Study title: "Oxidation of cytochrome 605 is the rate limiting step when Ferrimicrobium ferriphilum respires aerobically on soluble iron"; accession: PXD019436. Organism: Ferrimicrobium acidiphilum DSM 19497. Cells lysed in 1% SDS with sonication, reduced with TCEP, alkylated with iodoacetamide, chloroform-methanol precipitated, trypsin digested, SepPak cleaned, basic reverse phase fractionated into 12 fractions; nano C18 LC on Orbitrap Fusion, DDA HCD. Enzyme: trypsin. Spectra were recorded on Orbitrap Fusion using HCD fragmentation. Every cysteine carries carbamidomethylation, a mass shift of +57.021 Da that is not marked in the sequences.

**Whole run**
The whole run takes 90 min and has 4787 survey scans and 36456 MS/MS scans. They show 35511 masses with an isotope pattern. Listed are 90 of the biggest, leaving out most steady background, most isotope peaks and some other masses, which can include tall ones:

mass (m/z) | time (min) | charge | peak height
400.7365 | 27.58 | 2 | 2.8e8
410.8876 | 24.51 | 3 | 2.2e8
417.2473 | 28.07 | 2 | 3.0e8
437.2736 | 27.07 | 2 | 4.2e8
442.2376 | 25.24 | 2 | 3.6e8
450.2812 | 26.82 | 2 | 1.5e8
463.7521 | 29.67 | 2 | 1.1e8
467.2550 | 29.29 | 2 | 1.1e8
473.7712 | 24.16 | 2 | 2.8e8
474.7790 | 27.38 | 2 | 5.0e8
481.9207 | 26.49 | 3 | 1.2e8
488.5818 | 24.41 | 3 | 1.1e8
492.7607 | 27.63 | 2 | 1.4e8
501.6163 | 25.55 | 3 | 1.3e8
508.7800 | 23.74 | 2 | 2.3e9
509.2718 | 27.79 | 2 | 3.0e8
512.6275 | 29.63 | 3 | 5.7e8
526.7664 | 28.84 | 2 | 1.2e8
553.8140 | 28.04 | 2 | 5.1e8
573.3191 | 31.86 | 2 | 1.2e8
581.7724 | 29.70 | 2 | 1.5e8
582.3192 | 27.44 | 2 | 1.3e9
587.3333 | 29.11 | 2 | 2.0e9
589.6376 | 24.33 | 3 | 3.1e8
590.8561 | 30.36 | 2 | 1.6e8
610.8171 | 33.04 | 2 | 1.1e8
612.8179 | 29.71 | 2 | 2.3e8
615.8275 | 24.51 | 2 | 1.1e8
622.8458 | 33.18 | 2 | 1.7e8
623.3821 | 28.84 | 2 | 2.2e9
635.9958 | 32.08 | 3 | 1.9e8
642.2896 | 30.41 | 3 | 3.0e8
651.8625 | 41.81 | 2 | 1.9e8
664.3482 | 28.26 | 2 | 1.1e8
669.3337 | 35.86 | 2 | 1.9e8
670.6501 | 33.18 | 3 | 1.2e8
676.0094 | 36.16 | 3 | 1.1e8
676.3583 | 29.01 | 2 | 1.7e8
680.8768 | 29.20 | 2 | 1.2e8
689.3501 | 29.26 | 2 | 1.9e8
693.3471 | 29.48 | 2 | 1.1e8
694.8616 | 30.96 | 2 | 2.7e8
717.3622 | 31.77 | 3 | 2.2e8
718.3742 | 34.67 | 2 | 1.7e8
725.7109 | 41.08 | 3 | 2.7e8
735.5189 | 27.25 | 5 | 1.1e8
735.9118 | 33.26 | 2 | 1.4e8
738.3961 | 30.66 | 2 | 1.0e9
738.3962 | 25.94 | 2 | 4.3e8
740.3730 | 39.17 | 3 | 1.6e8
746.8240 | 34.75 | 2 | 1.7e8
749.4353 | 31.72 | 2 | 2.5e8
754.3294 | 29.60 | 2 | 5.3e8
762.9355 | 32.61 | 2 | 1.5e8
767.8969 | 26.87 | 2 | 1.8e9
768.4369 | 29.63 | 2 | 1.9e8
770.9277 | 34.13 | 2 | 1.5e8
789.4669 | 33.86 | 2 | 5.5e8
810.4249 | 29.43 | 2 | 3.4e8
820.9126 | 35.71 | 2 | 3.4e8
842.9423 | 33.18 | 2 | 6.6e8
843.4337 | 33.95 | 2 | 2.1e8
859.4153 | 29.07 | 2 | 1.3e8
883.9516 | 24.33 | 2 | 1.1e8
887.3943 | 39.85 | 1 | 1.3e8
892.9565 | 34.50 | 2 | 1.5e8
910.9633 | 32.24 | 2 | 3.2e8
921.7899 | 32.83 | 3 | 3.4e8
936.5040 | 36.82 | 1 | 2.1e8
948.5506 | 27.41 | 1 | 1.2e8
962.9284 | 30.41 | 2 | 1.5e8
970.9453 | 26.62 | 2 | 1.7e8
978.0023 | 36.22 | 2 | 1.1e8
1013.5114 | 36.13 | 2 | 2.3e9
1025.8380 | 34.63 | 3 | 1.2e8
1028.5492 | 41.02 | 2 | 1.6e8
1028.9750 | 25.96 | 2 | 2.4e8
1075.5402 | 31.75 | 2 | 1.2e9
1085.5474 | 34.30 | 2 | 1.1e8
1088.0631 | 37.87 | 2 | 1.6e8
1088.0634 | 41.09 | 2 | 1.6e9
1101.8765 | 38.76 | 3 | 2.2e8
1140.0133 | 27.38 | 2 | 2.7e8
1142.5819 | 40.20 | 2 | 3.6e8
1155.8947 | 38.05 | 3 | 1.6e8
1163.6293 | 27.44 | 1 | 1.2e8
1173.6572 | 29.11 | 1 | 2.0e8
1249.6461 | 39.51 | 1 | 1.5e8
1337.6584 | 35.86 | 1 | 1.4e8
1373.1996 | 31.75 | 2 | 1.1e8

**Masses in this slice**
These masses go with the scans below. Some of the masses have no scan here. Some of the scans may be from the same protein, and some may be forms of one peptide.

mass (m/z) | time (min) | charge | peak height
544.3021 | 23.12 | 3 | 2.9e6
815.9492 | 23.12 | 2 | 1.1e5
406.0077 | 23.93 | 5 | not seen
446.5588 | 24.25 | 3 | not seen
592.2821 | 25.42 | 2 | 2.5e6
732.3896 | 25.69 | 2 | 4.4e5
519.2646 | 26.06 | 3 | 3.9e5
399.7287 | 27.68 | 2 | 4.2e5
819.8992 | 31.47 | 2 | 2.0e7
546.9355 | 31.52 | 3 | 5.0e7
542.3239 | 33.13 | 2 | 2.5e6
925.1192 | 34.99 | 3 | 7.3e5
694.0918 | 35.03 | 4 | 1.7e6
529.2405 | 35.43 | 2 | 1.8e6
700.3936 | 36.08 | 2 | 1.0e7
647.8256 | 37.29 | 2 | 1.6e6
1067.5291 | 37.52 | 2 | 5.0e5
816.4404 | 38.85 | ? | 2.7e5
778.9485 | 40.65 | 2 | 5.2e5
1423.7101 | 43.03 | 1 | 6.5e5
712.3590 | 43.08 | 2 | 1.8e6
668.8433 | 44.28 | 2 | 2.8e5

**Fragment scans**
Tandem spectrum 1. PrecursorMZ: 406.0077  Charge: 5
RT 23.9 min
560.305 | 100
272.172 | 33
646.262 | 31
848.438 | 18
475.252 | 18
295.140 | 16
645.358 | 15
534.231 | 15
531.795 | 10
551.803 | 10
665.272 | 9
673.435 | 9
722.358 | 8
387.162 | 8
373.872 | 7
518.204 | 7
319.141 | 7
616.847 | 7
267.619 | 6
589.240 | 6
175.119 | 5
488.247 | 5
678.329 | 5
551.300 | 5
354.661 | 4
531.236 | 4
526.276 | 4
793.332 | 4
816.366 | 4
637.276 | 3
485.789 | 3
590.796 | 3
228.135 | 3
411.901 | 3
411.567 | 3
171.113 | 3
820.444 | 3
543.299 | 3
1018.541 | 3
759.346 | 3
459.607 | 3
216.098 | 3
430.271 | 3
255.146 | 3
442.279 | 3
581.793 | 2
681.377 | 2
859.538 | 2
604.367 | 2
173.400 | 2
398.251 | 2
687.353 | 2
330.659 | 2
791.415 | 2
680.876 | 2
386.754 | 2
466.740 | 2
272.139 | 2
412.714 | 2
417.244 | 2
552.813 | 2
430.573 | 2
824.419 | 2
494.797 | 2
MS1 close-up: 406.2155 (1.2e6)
Candidate: FDRDMAGLGLARPHSEPR via the M+1 peak
Probability correct: 99%
From: L-cysteine:1D-myo-inositol 2-amino-2-deoxy-alpha-D-glucopyranoside ligase (mshC, A0A0D8FY50)
Peaks accounted for: y10 2+ at 560.31; y2 at 272.17; y8 2+ at 475.25; y12 2+ at 645.36; b4 at 534.23; y9 2+ at 531.80; y10-H2O 2+ iso1 at 551.80; b5 at 665.27; y6 at 722.36; int(DRD) at 387.16; y10 3+ at 373.87; int(DRDM) at 518.20; y11 2+ at 616.85; b4 2+ at 267.62; y1 at 175.12; y4 at 488.25; y10-H2O 2+ at 551.30; b7 at 793.33; a5 at 637.28; int(GLG) at 228.14; y11 3+ iso1 at 411.90; y11 3+ at 411.57; int(GL) at 171.11; y2-NH3 at 255.15; y13 2+ iso1 at 681.38; int(GLAR) at 398.25; y13 2+ at 680.88; y8-NH3 2+ at 466.74; y12 3+ at 430.57

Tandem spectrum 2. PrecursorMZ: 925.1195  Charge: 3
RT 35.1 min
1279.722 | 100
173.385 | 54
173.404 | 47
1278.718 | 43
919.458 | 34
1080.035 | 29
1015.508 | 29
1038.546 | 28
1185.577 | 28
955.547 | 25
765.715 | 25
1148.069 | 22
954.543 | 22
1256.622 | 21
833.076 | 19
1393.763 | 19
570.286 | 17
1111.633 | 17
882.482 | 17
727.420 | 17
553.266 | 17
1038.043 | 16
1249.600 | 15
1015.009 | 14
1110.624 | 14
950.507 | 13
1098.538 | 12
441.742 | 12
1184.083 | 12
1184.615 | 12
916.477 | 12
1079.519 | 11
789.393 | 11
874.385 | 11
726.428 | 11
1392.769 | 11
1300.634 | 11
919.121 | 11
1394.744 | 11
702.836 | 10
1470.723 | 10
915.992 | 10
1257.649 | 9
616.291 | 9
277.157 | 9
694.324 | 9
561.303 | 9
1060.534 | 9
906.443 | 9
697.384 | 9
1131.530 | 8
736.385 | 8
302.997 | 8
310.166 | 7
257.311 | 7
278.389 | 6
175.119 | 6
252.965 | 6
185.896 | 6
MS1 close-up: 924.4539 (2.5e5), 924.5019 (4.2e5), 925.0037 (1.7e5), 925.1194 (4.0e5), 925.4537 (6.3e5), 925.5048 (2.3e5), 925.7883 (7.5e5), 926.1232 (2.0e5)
Candidate: LYMAHQ[Deamidated]EGTVTATLASSEHAISEAVR
Probability correct: 95%
From: Alanine dehydrogenase 1 (ald, A0A0D8FYF4)
Peaks accounted for: precursor-NH3 3+ at 919.46; y20 2+ iso1 at 1015.51; y11 at 1185.58; y22 2+ at 1148.07; y12 at 1256.62; y24 3+ at 833.08; y8 at 882.48; y7-H2O at 727.42; y20 2+ at 1015.01; y19 2+ at 950.51; y10 at 1098.54; y8 2+ at 441.74; y21 2+ at 1079.52; y23 3+ at 789.39; b7 at 874.39; precursor-H2O 3+ at 919.12; b13 2+ at 702.84; b5 at 616.29; b2 at 277.16; b13-NH3 2+ at 694.32; y5 at 561.30; b10 at 1131.53; y1 at 175.12

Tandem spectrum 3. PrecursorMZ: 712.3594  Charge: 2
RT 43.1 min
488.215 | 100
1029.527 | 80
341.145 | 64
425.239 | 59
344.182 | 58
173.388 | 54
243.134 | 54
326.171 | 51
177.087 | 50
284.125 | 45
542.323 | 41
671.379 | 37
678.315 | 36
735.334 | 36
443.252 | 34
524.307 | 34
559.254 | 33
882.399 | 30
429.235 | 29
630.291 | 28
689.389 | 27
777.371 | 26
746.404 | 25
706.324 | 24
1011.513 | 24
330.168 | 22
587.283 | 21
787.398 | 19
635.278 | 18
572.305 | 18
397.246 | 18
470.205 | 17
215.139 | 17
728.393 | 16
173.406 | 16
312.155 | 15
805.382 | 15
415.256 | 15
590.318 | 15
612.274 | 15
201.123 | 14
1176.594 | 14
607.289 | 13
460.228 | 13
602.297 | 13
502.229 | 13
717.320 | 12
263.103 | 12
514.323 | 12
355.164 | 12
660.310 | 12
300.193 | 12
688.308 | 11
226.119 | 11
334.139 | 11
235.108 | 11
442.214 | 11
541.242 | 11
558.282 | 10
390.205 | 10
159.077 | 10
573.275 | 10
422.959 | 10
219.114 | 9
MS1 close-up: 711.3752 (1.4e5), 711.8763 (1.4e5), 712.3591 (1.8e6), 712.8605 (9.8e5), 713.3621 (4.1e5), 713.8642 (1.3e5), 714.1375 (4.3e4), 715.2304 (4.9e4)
Candidate: IETVVFGPADFAAS
Probability correct: 99%
From: Malyl-CoA lyase (mcl1, A0A0D8FWP4)
Peaks accounted for: b10 at 1029.53; int(GPAD) at 341.15; b4-H2O at 425.24; b3 at 344.18; b2 at 243.13; b3-H2O at 326.17; y2 at 177.09; int(PAD) at 284.13; b5 at 542.32; b6-H2O at 671.38; y7 at 678.32; y8 at 735.33; b4 at 443.25; b5-H2O at 524.31; y9 at 882.40; int(ETVV) at 429.24; b6 at 689.39; b7 at 746.40; b10-H2O at 1011.51; int(ETV) at 330.17; a2 at 215.14; b7-H2O at 728.39; int(ETV-H2O) at 312.16; a4 at 415.26; int(TV) at 201.12; b11 at 1176.59; int(PADFA) at 502.23; y8-H2O at 717.32; int(DF) at 263.10; a5 at 514.32; int(TVV) at 300.19; int(GPA) at 226.12; int(ADF) at 334.14; int(DF-CO) at 235.11; y2-H2O at 159.08; int(FA) at 219.11

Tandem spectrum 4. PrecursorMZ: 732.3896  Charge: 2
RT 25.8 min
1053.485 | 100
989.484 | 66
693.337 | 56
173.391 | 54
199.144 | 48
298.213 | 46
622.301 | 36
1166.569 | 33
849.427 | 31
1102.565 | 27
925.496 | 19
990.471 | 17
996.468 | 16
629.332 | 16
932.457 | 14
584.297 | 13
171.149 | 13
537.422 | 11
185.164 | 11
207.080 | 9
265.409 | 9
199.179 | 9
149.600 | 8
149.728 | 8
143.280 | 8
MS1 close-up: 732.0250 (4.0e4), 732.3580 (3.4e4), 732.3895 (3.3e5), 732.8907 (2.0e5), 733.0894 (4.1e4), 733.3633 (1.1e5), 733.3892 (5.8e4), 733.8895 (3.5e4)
Candidate: VVVIGM[Oxidation]GVAGTM[Oxidation]AAR
Probability correct: 99%
From: Alanine dehydrogenase 1 (ald, A0A0D8FYF4)
Peaks accounted for: y11 at 1053.49; y11-CH4SO at 989.48; y7 at 693.34; b2 at 199.14; b3 at 298.21; y6 at 622.30; y12 at 1166.57; y9 at 849.43; y12-CH4SO at 1102.57; y10 at 996.47; a2 at 171.15

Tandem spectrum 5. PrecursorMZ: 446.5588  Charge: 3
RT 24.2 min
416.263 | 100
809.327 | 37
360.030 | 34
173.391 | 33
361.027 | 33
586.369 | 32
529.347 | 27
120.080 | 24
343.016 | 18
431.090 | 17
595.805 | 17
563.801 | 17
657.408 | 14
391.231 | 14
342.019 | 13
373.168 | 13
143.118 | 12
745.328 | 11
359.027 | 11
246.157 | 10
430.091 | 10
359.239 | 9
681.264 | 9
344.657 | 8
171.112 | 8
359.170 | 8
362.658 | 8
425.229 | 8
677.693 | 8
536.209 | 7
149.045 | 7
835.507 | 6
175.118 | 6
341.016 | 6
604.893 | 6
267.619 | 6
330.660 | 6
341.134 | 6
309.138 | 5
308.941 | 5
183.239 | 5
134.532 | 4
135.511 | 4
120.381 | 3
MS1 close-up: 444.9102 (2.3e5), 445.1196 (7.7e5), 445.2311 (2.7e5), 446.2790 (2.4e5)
Candidate: FDRDM[Oxidation]AGLGLAR
Probability correct: 99%
From: L-cysteine:1D-myo-inositol 2-amino-2-deoxy-alpha-D-glucopyranoside ligase (mshC, A0A0D8FY50)
Peaks accounted for: y4 at 416.26; b7 at 809.33; y6 at 586.37; y5 at 529.35; F immonium at 120.08; y11 2+ at 595.81; y11-CH4SO 2+ at 563.80; y7 at 657.41; int(GL-CO) at 143.12; b7-CH4SO at 745.33; y2 at 246.16; y3 at 359.24; b5 at 681.26; int(GL) at 171.11; precursor-CH4SO 3+ at 425.23; y1 at 175.12; b4 2+ at 267.62; b5 2+ at 341.13

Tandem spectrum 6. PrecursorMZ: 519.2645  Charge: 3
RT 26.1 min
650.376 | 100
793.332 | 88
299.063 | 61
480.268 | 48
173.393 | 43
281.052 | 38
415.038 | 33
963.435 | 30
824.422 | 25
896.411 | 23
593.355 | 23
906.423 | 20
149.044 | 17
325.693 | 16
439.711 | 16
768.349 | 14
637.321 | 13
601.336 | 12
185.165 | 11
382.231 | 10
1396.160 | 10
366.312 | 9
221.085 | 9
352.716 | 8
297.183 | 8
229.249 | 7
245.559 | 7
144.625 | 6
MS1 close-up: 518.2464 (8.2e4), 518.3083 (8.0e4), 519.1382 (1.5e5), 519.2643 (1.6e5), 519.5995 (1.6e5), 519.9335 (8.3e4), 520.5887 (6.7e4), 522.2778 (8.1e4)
Candidate: FDRDMAGLGLARPH
Probability correct: 90%
From: L-cysteine:1D-myo-inositol 2-amino-2-deoxy-alpha-D-glucopyranoside ligase (mshC, A0A0D8FY50)
Peaks accounted for: y6 at 650.38; b7 at 793.33; y4 at 480.27; b9 at 963.44; y5 at 593.36; b8 at 906.42; y6 2+ at 325.69; y7 2+ at 382.23; y5 2+ at 297.18

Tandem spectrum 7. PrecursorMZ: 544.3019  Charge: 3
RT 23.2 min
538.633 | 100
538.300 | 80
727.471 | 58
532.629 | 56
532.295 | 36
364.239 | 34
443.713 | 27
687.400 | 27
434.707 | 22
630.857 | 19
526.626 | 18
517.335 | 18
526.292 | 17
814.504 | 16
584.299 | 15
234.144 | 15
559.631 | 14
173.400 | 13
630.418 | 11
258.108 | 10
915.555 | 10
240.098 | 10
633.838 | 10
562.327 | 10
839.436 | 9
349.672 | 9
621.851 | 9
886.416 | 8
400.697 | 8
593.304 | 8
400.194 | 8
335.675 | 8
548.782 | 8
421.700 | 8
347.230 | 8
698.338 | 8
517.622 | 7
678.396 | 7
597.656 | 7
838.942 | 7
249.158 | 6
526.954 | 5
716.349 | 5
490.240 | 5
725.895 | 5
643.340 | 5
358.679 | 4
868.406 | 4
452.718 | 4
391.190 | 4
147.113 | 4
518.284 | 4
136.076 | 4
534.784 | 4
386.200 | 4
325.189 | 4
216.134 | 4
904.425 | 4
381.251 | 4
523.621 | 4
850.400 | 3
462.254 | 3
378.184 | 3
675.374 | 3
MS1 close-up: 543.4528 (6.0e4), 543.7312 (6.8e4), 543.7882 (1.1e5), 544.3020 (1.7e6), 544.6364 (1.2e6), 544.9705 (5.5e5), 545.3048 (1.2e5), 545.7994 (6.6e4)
Candidate: EQIHAHTSPLAVISK
Probability correct: 99%
From: Phenylalanine--tRNA ligase alpha subunit (pheS, A0A0D8FTR1)
Peaks accounted for: precursor-H2O 3+ iso1 at 538.63; precursor-H2O 3+ at 538.30; y7 at 727.47; y7 2+ at 364.24; b8-H2O 2+ at 443.71; y13 2+ at 687.40; y12 2+ at 630.86; y5 at 517.34; y8 at 814.50; b11-H2O 2+ at 584.30; y2 at 234.14; y6 at 630.42; b2 at 258.11; y9 at 915.56; b2-H2O at 240.10; b12-H2O 2+ at 633.84; y11 2+ at 562.33; b6-H2O 2+ at 349.67; y12-H2O 2+ at 621.85; b8-H2O at 886.42; b7-H2O 2+ iso1 at 400.70; b11 2+ at 593.30; b7-H2O 2+ at 400.19; b10-H2O 2+ at 548.78; y3 at 347.23; b6-H2O at 698.34; y13-H2O 2+ at 678.40; b6 at 716.35; b4-H2O at 490.24; b6 2+ at 358.68; b8 2+ at 452.72; y1 at 147.11; y2-H2O at 216.13; b8 at 904.43; int(PLAV) at 381.25

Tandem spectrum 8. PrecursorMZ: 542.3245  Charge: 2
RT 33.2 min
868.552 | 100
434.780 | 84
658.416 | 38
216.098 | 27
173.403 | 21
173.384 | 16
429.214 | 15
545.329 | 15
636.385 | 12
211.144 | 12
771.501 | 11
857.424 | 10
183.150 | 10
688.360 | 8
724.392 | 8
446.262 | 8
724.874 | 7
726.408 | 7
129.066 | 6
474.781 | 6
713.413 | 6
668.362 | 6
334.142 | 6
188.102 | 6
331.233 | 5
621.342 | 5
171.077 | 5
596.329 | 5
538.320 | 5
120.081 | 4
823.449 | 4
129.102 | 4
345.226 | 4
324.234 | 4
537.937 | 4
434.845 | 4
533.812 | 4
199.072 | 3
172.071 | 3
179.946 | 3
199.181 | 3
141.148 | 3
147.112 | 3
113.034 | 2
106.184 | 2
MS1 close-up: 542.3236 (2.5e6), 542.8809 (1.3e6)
Candidate: TNPLLVDLAK
Probability correct: 99%
From: DNA polymerase III subunit alpha (dnaE, A0A0D8FRC1)
Peaks accounted for: y8 at 868.55; y8 2+ at 434.78; y6 at 658.42; b2 at 216.10; y5 at 545.33; int(PL) at 211.14; y7 at 771.50; int(PL-CO) at 183.15; y4 at 446.26; a2 at 188.10; y3 at 331.23; y1-H2O at 129.10; precursor-NH3 2+ at 533.81; b2-NH3 at 199.07; y1 at 147.11

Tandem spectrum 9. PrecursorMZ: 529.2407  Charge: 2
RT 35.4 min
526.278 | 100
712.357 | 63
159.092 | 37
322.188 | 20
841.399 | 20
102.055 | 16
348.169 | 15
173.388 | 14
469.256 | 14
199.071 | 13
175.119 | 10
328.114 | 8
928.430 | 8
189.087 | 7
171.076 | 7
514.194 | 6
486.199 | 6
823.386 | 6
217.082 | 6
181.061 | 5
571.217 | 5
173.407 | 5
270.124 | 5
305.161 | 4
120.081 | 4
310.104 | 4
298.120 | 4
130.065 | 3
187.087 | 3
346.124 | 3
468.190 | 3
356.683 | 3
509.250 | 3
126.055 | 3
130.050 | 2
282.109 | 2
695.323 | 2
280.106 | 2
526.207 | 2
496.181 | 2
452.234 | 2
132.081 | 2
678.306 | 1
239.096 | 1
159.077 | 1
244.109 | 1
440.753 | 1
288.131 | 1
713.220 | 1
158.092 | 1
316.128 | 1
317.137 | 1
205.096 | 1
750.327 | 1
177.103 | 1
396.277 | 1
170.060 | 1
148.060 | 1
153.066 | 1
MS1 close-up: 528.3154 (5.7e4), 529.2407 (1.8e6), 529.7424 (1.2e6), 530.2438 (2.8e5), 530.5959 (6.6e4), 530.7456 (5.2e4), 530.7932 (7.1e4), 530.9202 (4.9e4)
Candidate: ESEWGFFR
Probability correct: 99%
From: Alanine dehydrogenase 1 (ald, A0A0D8FYF4)
Peaks accounted for: y4 at 526.28; y5 at 712.36; W immonium at 159.09; y2 at 322.19; y6 at 841.40; a1 at 102.06; y5-NH3 2+ at 348.17; y3 at 469.26; b2-H2O at 199.07; y1 at 175.12; b3-H2O at 328.11; y7 at 928.43; a2 at 189.09; b4-H2O at 514.19; y6-H2O at 823.39; b2 at 217.08; b5-H2O at 571.22; y2-NH3 at 305.16; F immonium at 120.08; int(EW-H2O) at 298.12; b3 at 346.12; y5 2+ at 356.68; y4-NH3 at 509.25; y5-NH3 at 695.32; y3-NH3 at 452.23; int(WG) at 244.11; y1-NH3 at 158.09; int(EW) at 316.13; int(GF) at 205.10; int(GF-CO) at 177.10

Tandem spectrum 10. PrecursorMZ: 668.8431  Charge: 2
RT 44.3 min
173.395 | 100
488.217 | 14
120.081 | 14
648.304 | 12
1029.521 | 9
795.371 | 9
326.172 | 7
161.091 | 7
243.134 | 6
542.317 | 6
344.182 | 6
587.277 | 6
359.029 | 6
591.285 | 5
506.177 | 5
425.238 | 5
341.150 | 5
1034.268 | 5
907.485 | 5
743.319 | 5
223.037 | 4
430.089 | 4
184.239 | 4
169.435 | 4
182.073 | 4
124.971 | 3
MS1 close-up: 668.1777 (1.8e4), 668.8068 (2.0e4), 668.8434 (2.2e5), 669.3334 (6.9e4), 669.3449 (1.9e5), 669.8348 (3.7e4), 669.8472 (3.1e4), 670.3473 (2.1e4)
Against scan 3, the neutral mass is about 87.03 Da lighter. Recurring here: that scan's b2, b3, b5 and b10. Shifted by that mass: that scan's y7 to 591.29 (y6 here), y8 to 648.30 (y7 here), y9 to 795.37 (y8 here).
Candidate: IETVVFGPADFAA
Probability correct: 99%
From: Malyl-CoA lyase (mcl1, A0A0D8FWP4)
Peaks accounted for: F immonium at 120.08; y7 at 648.30; b10 at 1029.52; y8 at 795.37; b3-H2O at 326.17; y2 at 161.09; b2 at 243.13; b5 at 542.32; b3 at 344.18; y6 at 591.29; b4-H2O at 425.24

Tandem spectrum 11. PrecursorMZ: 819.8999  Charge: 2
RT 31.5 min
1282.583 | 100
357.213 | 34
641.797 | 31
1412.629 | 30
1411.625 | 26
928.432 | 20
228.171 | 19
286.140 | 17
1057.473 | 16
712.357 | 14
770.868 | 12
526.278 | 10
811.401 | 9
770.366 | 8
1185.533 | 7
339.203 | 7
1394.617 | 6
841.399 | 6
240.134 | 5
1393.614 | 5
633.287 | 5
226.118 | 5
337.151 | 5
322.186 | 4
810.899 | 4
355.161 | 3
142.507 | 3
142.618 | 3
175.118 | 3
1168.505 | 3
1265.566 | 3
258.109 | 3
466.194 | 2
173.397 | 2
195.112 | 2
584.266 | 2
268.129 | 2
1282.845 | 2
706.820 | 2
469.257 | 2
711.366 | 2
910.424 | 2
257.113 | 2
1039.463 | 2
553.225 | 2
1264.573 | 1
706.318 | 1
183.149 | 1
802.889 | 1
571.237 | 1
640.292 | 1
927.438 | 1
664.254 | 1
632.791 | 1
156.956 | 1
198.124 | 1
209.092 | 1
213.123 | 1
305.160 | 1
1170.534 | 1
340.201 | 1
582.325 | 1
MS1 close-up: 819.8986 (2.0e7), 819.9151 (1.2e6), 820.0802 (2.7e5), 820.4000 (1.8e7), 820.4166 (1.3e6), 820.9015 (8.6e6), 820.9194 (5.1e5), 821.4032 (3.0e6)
Against scan 9, the neutral mass is about 581.32 Da heavier. The peaks in common include that scan's y1, y2, y3, y4, y5, y6 and y7. Moved by the same mass: that scan's b3 to 927.44 (b8 here).
Candidate: VKEPQESEWGFFR
Probability correct: 99%
From: Alanine dehydrogenase 1 (ald, A0A0D8FYF4)
Peaks accounted for: y10 at 1282.58; b3 at 357.21; y10 2+ at 641.80; y11 iso1 at 1412.63; y11 at 1411.63; y7 at 928.43; b2 at 228.17; y8 at 1057.47; y5 at 712.36; y12 2+ iso1 at 770.87; y4 at 526.28; y12 2+ at 770.37; y9 at 1185.53; b3-H2O at 339.20; y11-H2O iso1 at 1394.62; y6 at 841.40; y11-H2O at 1393.61; y10-NH3 2+ at 633.29; int(PQ) at 226.12; int(EPQ-H2O) at 337.15; y2 at 322.19; precursor-H2O 2+ at 810.90; int(EPQ) at 355.16; y1 at 175.12; y9-NH3 at 1168.51; y10-NH3 at 1265.57; int(QE) at 258.11; y9-H2O 2+ at 584.27; y11 2+ iso1 at 706.82; y3 at 469.26; b6 at 711.37; b8-NH3 at 910.42; y8-H2O at 1039.46; y10-H2O at 1264.57; y11 2+ at 706.32; int(PQESE) at 571.24; b8 at 927.44; y10-H2O 2+ at 632.79; int(PQ-CO) at 198.12; y2-NH3 at 305.16; b10 at 1170.53; b5 at 582.33

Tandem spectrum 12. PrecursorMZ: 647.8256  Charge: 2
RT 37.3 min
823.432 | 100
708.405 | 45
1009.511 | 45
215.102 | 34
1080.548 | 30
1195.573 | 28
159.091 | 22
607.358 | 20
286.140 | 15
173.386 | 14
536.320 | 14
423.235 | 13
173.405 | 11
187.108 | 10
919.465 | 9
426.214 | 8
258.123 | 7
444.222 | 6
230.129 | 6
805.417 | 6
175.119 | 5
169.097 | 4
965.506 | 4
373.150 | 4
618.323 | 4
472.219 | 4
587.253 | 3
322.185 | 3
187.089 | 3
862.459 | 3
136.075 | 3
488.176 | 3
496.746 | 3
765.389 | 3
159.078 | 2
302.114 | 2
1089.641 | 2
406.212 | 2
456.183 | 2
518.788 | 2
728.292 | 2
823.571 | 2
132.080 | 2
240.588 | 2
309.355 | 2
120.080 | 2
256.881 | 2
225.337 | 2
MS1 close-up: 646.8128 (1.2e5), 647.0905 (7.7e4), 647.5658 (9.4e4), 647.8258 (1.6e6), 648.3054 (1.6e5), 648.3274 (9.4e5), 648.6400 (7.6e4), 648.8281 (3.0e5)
Candidate: VN[Deamidated]AWDTALTFR
Probability correct: 99%
From: Malyl-CoA lyase (mcl1, A0A0D8FWP4)
Peaks accounted for: y7 at 823.43; y6 at 708.41; y8 at 1009.51; b2 at 215.10; y9 at 1080.55; y10 at 1195.57; W immonium at 159.09; y5 at 607.36; b3 at 286.14; y4 at 536.32; y3 at 423.24; a2 at 187.11; int(AW) at 258.12; a4 at 444.22; int(AW-CO) at 230.13; y7-H2O at 805.42; y1 at 175.12; int(N[Deamidated]AW) at 373.15; b4 at 472.22; y2 at 322.19; int(N[Deamidated]AWD) at 488.18; y8-NH3 2+ at 496.75; int(WD) at 302.11; y3-NH3 at 406.21; F immonium at 120.08

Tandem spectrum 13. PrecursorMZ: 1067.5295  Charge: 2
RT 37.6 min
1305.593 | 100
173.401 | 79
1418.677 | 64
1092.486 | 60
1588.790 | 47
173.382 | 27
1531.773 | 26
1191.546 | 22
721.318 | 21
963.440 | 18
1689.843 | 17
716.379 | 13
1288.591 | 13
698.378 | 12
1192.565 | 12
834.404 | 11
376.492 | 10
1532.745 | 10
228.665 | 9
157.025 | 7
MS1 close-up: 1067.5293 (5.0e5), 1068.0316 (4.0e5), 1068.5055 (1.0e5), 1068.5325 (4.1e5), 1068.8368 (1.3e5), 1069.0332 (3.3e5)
Candidate: IETTTGLINVEEICMASPR
Probability correct: 99%
From: Malyl-CoA lyase (mcl1, A0A0D8FWP4)
Peaks accounted for: y11 at 1305.59; y12 at 1418.68; y9 at 1092.49; y14 at 1588.79; y13 at 1531.77; y10 at 1191.55; y6 at 721.32; y8 at 963.44; y15 at 1689.84; b7 at 716.38; y11-NH3 at 1288.59; b7-H2O at 698.38; y7 at 834.40

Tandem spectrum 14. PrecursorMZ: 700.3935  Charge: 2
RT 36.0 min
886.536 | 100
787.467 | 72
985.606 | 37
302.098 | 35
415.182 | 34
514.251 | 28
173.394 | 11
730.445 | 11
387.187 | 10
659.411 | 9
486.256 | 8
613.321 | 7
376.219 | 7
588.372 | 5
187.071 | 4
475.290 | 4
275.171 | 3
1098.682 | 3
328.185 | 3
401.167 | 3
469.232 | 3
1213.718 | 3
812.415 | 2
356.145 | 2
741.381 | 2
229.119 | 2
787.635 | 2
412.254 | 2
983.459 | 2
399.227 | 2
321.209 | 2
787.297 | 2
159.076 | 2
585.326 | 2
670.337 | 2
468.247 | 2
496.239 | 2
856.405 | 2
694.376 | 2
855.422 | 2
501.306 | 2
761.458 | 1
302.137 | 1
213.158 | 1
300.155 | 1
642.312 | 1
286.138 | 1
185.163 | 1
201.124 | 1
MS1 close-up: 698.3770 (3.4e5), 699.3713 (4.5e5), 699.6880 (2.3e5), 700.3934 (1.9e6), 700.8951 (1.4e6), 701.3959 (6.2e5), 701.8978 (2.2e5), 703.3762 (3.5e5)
Candidate: DADLVVGAALVTGAK
Probability correct: 99%
From: Alanine dehydrogenase 1 (ald, A0A0D8FYF4)
Peaks accounted for: y10 at 886.54; y9 at 787.47; y11 at 985.61; b3 at 302.10; b4 at 415.18; b5 at 514.25; y8 at 730.45; a4 at 387.19; y7 at 659.41; a5 at 486.26; b6 at 613.32; y4 at 376.22; y6 at 588.37; b2 at 187.07; y5 at 475.29; y3 at 275.17; y12 at 1098.68; int(DLV) at 328.19; y13 at 1213.72; b9 at 812.42; b8 at 741.38; int(DL) at 229.12; int(ADLV) at 399.23; a2 at 159.08; a6 at 585.33; b7 at 670.34; b5-H2O at 496.24; int(LV) at 213.16; int(ADL) at 300.16; int(LV-CO) at 185.16; y2-NH3 at 201.12

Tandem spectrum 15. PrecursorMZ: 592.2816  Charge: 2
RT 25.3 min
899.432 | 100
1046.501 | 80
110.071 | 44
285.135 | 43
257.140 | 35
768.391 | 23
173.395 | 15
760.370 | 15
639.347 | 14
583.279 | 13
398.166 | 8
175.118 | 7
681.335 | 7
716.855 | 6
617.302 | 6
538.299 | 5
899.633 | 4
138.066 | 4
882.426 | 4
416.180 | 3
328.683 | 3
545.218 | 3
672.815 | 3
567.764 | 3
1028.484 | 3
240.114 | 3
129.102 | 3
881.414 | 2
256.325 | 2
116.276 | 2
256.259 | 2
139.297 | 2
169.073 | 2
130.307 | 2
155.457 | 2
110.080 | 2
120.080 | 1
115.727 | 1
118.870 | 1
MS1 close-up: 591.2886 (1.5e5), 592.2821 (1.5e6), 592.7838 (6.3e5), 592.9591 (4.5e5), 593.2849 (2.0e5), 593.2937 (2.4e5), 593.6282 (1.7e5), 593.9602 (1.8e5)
Candidate: HFMETYSLR
Probability correct: 99%
From: Uncharacterized protein (FEAC_06450, A0A0D8FWP1)
Peaks accounted for: y7 at 899.43; y8 at 1046.50; H immonium at 110.07; b2 at 285.14; a2 at 257.14; y6 at 768.39; y5 at 639.35; precursor-H2O 2+ at 583.28; b3-H2O at 398.17; y1 at 175.12; y4 at 538.30; b3 at 416.18; b4 at 545.22; y8-H2O at 1028.48; y7-H2O at 881.41; F immonium at 120.08

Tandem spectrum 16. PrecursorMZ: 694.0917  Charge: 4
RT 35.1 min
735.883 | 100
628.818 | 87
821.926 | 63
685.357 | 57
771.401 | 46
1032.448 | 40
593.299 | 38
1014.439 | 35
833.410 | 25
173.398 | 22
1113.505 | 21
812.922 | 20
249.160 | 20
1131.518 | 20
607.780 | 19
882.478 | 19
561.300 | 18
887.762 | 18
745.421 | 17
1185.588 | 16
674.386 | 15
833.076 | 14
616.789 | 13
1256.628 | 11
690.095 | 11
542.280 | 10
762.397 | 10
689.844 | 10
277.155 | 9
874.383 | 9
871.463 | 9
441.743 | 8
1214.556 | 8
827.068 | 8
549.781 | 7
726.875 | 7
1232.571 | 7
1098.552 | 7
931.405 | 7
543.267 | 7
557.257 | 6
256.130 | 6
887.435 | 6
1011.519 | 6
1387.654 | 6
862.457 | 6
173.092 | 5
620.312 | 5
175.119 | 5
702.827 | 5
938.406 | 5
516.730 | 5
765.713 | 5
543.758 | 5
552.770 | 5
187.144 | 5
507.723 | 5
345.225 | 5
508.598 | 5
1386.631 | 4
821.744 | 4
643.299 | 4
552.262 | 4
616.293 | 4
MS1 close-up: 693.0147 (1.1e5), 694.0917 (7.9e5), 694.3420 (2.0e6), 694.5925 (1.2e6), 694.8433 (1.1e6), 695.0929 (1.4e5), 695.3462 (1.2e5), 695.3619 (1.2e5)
Same neutral mass as scan 2, at another charge and at about the same time. The peaks in common include scan 2's y1, y5, y8, y8 2+, y10, y11, y12 and y24 3+.
Candidate: LYMAHQ[Deamidated]EGTVTATLASSEHAISEAVR
Probability correct: 95%
From: Alanine dehydrogenase 1 (ald, A0A0D8FYF4)
Peaks accounted for: y14 2+ at 735.88; y12 2+ at 628.82; y16 2+ at 821.93; y13 2+ at 685.36; y15 2+ at 771.40; b9 at 1032.45; y11 2+ at 593.30; b9-H2O at 1014.44; y24 3+ iso1 at 833.41; b10-H2O at 1113.51; y16-H2O 2+ at 812.92; a2 at 249.16; b10 at 1131.52; b11-H2O 2+ at 607.78; y8 at 882.48; y5 at 561.30; y25 3+ iso1 at 887.76; y7 at 745.42; y11 at 1185.59; y6 at 674.39; y24 3+ at 833.08; b11 2+ at 616.79; y12 at 1256.63; precursor-NH3 4+ iso1 at 690.10; y15-H2O 2+ at 762.40; precursor-NH3 4+ at 689.84; b2 at 277.16; b7 at 874.38; y17 2+ at 871.46; y8 2+ at 441.74; b11-H2O at 1214.56; y10 2+ at 549.78; y14-H2O 2+ at 726.88; b11 at 1232.57; y10 at 1098.55; b8 at 931.41; b10-H2O 2+ at 557.26; y25 3+ at 887.44; y9 at 1011.52; y17-H2O 2+ at 862.46; int(TA) at 173.09; y1 at 175.12; b13 2+ at 702.83; b9 2+ at 516.73; y22 3+ at 765.71; b9-H2O 2+ at 507.72; y3 at 345.23; b13-H2O at 1386.63; b12-H2O 2+ at 643.30; b5 at 616.29

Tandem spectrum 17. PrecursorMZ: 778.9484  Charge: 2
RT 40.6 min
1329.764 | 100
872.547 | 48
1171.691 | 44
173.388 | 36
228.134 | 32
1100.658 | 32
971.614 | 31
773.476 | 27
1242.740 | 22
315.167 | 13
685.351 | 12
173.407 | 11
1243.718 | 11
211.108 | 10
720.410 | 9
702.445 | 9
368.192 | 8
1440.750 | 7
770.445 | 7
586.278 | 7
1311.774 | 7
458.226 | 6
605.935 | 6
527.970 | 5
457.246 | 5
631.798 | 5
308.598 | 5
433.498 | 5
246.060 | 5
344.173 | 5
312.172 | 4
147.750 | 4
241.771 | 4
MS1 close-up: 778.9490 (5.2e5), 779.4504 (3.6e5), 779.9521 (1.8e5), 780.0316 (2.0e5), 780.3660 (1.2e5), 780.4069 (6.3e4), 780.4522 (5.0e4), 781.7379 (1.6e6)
Candidate: VQSAAEVVATDLLLK
Probability correct: 99%
From: Malyl-CoA lyase (mcl1, A0A0D8FWP4)
Peaks accounted for: y13 at 1329.76; y8 at 872.55; y11 at 1171.69; b2 at 228.13; y10 at 1100.66; y9 at 971.61; y7 at 773.48; y12 at 1242.74; b3 at 315.17; b7 at 685.35; b2-NH3 at 211.11; y14-H2O 2+ at 720.41; y6 at 702.45; b4-H2O at 368.19; precursor-NH3 2+ at 770.45; b6 at 586.28; b5 at 457.25

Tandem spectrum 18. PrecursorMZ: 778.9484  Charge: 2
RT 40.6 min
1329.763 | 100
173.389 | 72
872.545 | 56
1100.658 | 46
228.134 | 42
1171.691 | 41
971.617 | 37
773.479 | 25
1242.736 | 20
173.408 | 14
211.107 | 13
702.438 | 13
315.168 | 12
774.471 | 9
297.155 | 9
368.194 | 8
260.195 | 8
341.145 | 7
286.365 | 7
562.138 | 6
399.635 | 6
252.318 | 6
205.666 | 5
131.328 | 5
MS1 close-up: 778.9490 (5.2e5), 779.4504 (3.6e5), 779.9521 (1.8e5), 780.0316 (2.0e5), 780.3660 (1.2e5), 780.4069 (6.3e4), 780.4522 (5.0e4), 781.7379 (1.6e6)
Same precursor as scan 17 and at about the same time. Shared peaks include scan 17's y6, y7, y8, y9, y10, y11, y12 and y13.
Candidate: VQSAAEVVATDLLLK
Probability correct: 99%
From: Malyl-CoA lyase (mcl1, A0A0D8FWP4)
Peaks accounted for: y13 at 1329.76; y8 at 872.55; y10 at 1100.66; b2 at 228.13; y11 at 1171.69; y9 at 971.62; y7 at 773.48; y12 at 1242.74; b2-NH3 at 211.11; y6 at 702.44; b3 at 315.17; b3-H2O at 297.16; b4-H2O at 368.19; y2 at 260.20

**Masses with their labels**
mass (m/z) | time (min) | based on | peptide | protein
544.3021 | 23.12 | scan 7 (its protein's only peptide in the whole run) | EQIHAHTSPLAVISK | pheS (rests on one peptide)
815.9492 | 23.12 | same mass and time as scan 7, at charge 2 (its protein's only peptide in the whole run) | EQIHAHTSPLAVISK | pheS (rests on one peptide)
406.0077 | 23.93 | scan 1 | FDRDMAGLGLARPHSEPR via the M+1 peak | mshC
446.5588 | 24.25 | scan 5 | FDRDM[Oxidation]AGLGLAR | mshC
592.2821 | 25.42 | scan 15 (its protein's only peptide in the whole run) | HFMETYSLR | Uncharacterized protein (A0A0D8FWP1) (rests on one peptide)
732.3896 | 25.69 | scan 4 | VVVIGM[Oxidation]GVAGTM[Oxidation]AAR | ald
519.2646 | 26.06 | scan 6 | FDRDMAGLGLARPH | mshC
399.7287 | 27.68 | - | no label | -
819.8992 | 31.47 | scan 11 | VKEPQESEWGFFR | ald
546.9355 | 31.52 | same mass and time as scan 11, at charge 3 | VKEPQESEWGFFR | ald
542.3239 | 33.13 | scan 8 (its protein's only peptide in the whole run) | TNPLLVDLAK | dnaE (rests on one peptide)
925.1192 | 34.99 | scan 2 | LYMAHQ[Deamidated]EGTVTATLASSEHAISEAVR | ald
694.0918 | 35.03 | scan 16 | LYMAHQ[Deamidated]EGTVTATLASSEHAISEAVR | ald
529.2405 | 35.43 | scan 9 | ESEWGFFR | ald
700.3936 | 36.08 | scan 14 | DADLVVGAALVTGAK | ald
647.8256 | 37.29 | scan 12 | VN[Deamidated]AWDTALTFR | mcl1
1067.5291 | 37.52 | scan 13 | IETTTGLINVEEICMASPR | mcl1
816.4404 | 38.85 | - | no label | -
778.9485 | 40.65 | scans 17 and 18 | VQSAAEVVATDLLLK | mcl1
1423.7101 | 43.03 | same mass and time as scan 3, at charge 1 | IETVVFGPADFAAS | mcl1
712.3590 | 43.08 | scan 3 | IETVVFGPADFAAS | mcl1
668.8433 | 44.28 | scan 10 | IETVVFGPADFAA | mcl1

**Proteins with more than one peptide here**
- Scans 1, 5 and 6: 3 peptides of L-cysteine:1D-myo-inositol 2-amino-2-deoxy-alpha-D-glucopyranoside ligase (mshC, A0A0D8FY50). These scans cover residues 93-110 of its 373 residues.
- Scans 2, 4, 9, 11, 14 and 16: 5 peptides of Alanine dehydrogenase 1 (ald, A0A0D8FYF4). These scans cover residues 75-87, 168-182 and 201-241 of its 351 residues.
- Scans 3, 10, 12, 13, 17 and 18: 5 peptides of Malyl-CoA lyase (mcl1, A0A0D8FWP4). These scans cover residues 73-83, 104-118 and 137-169 of its 313 residues.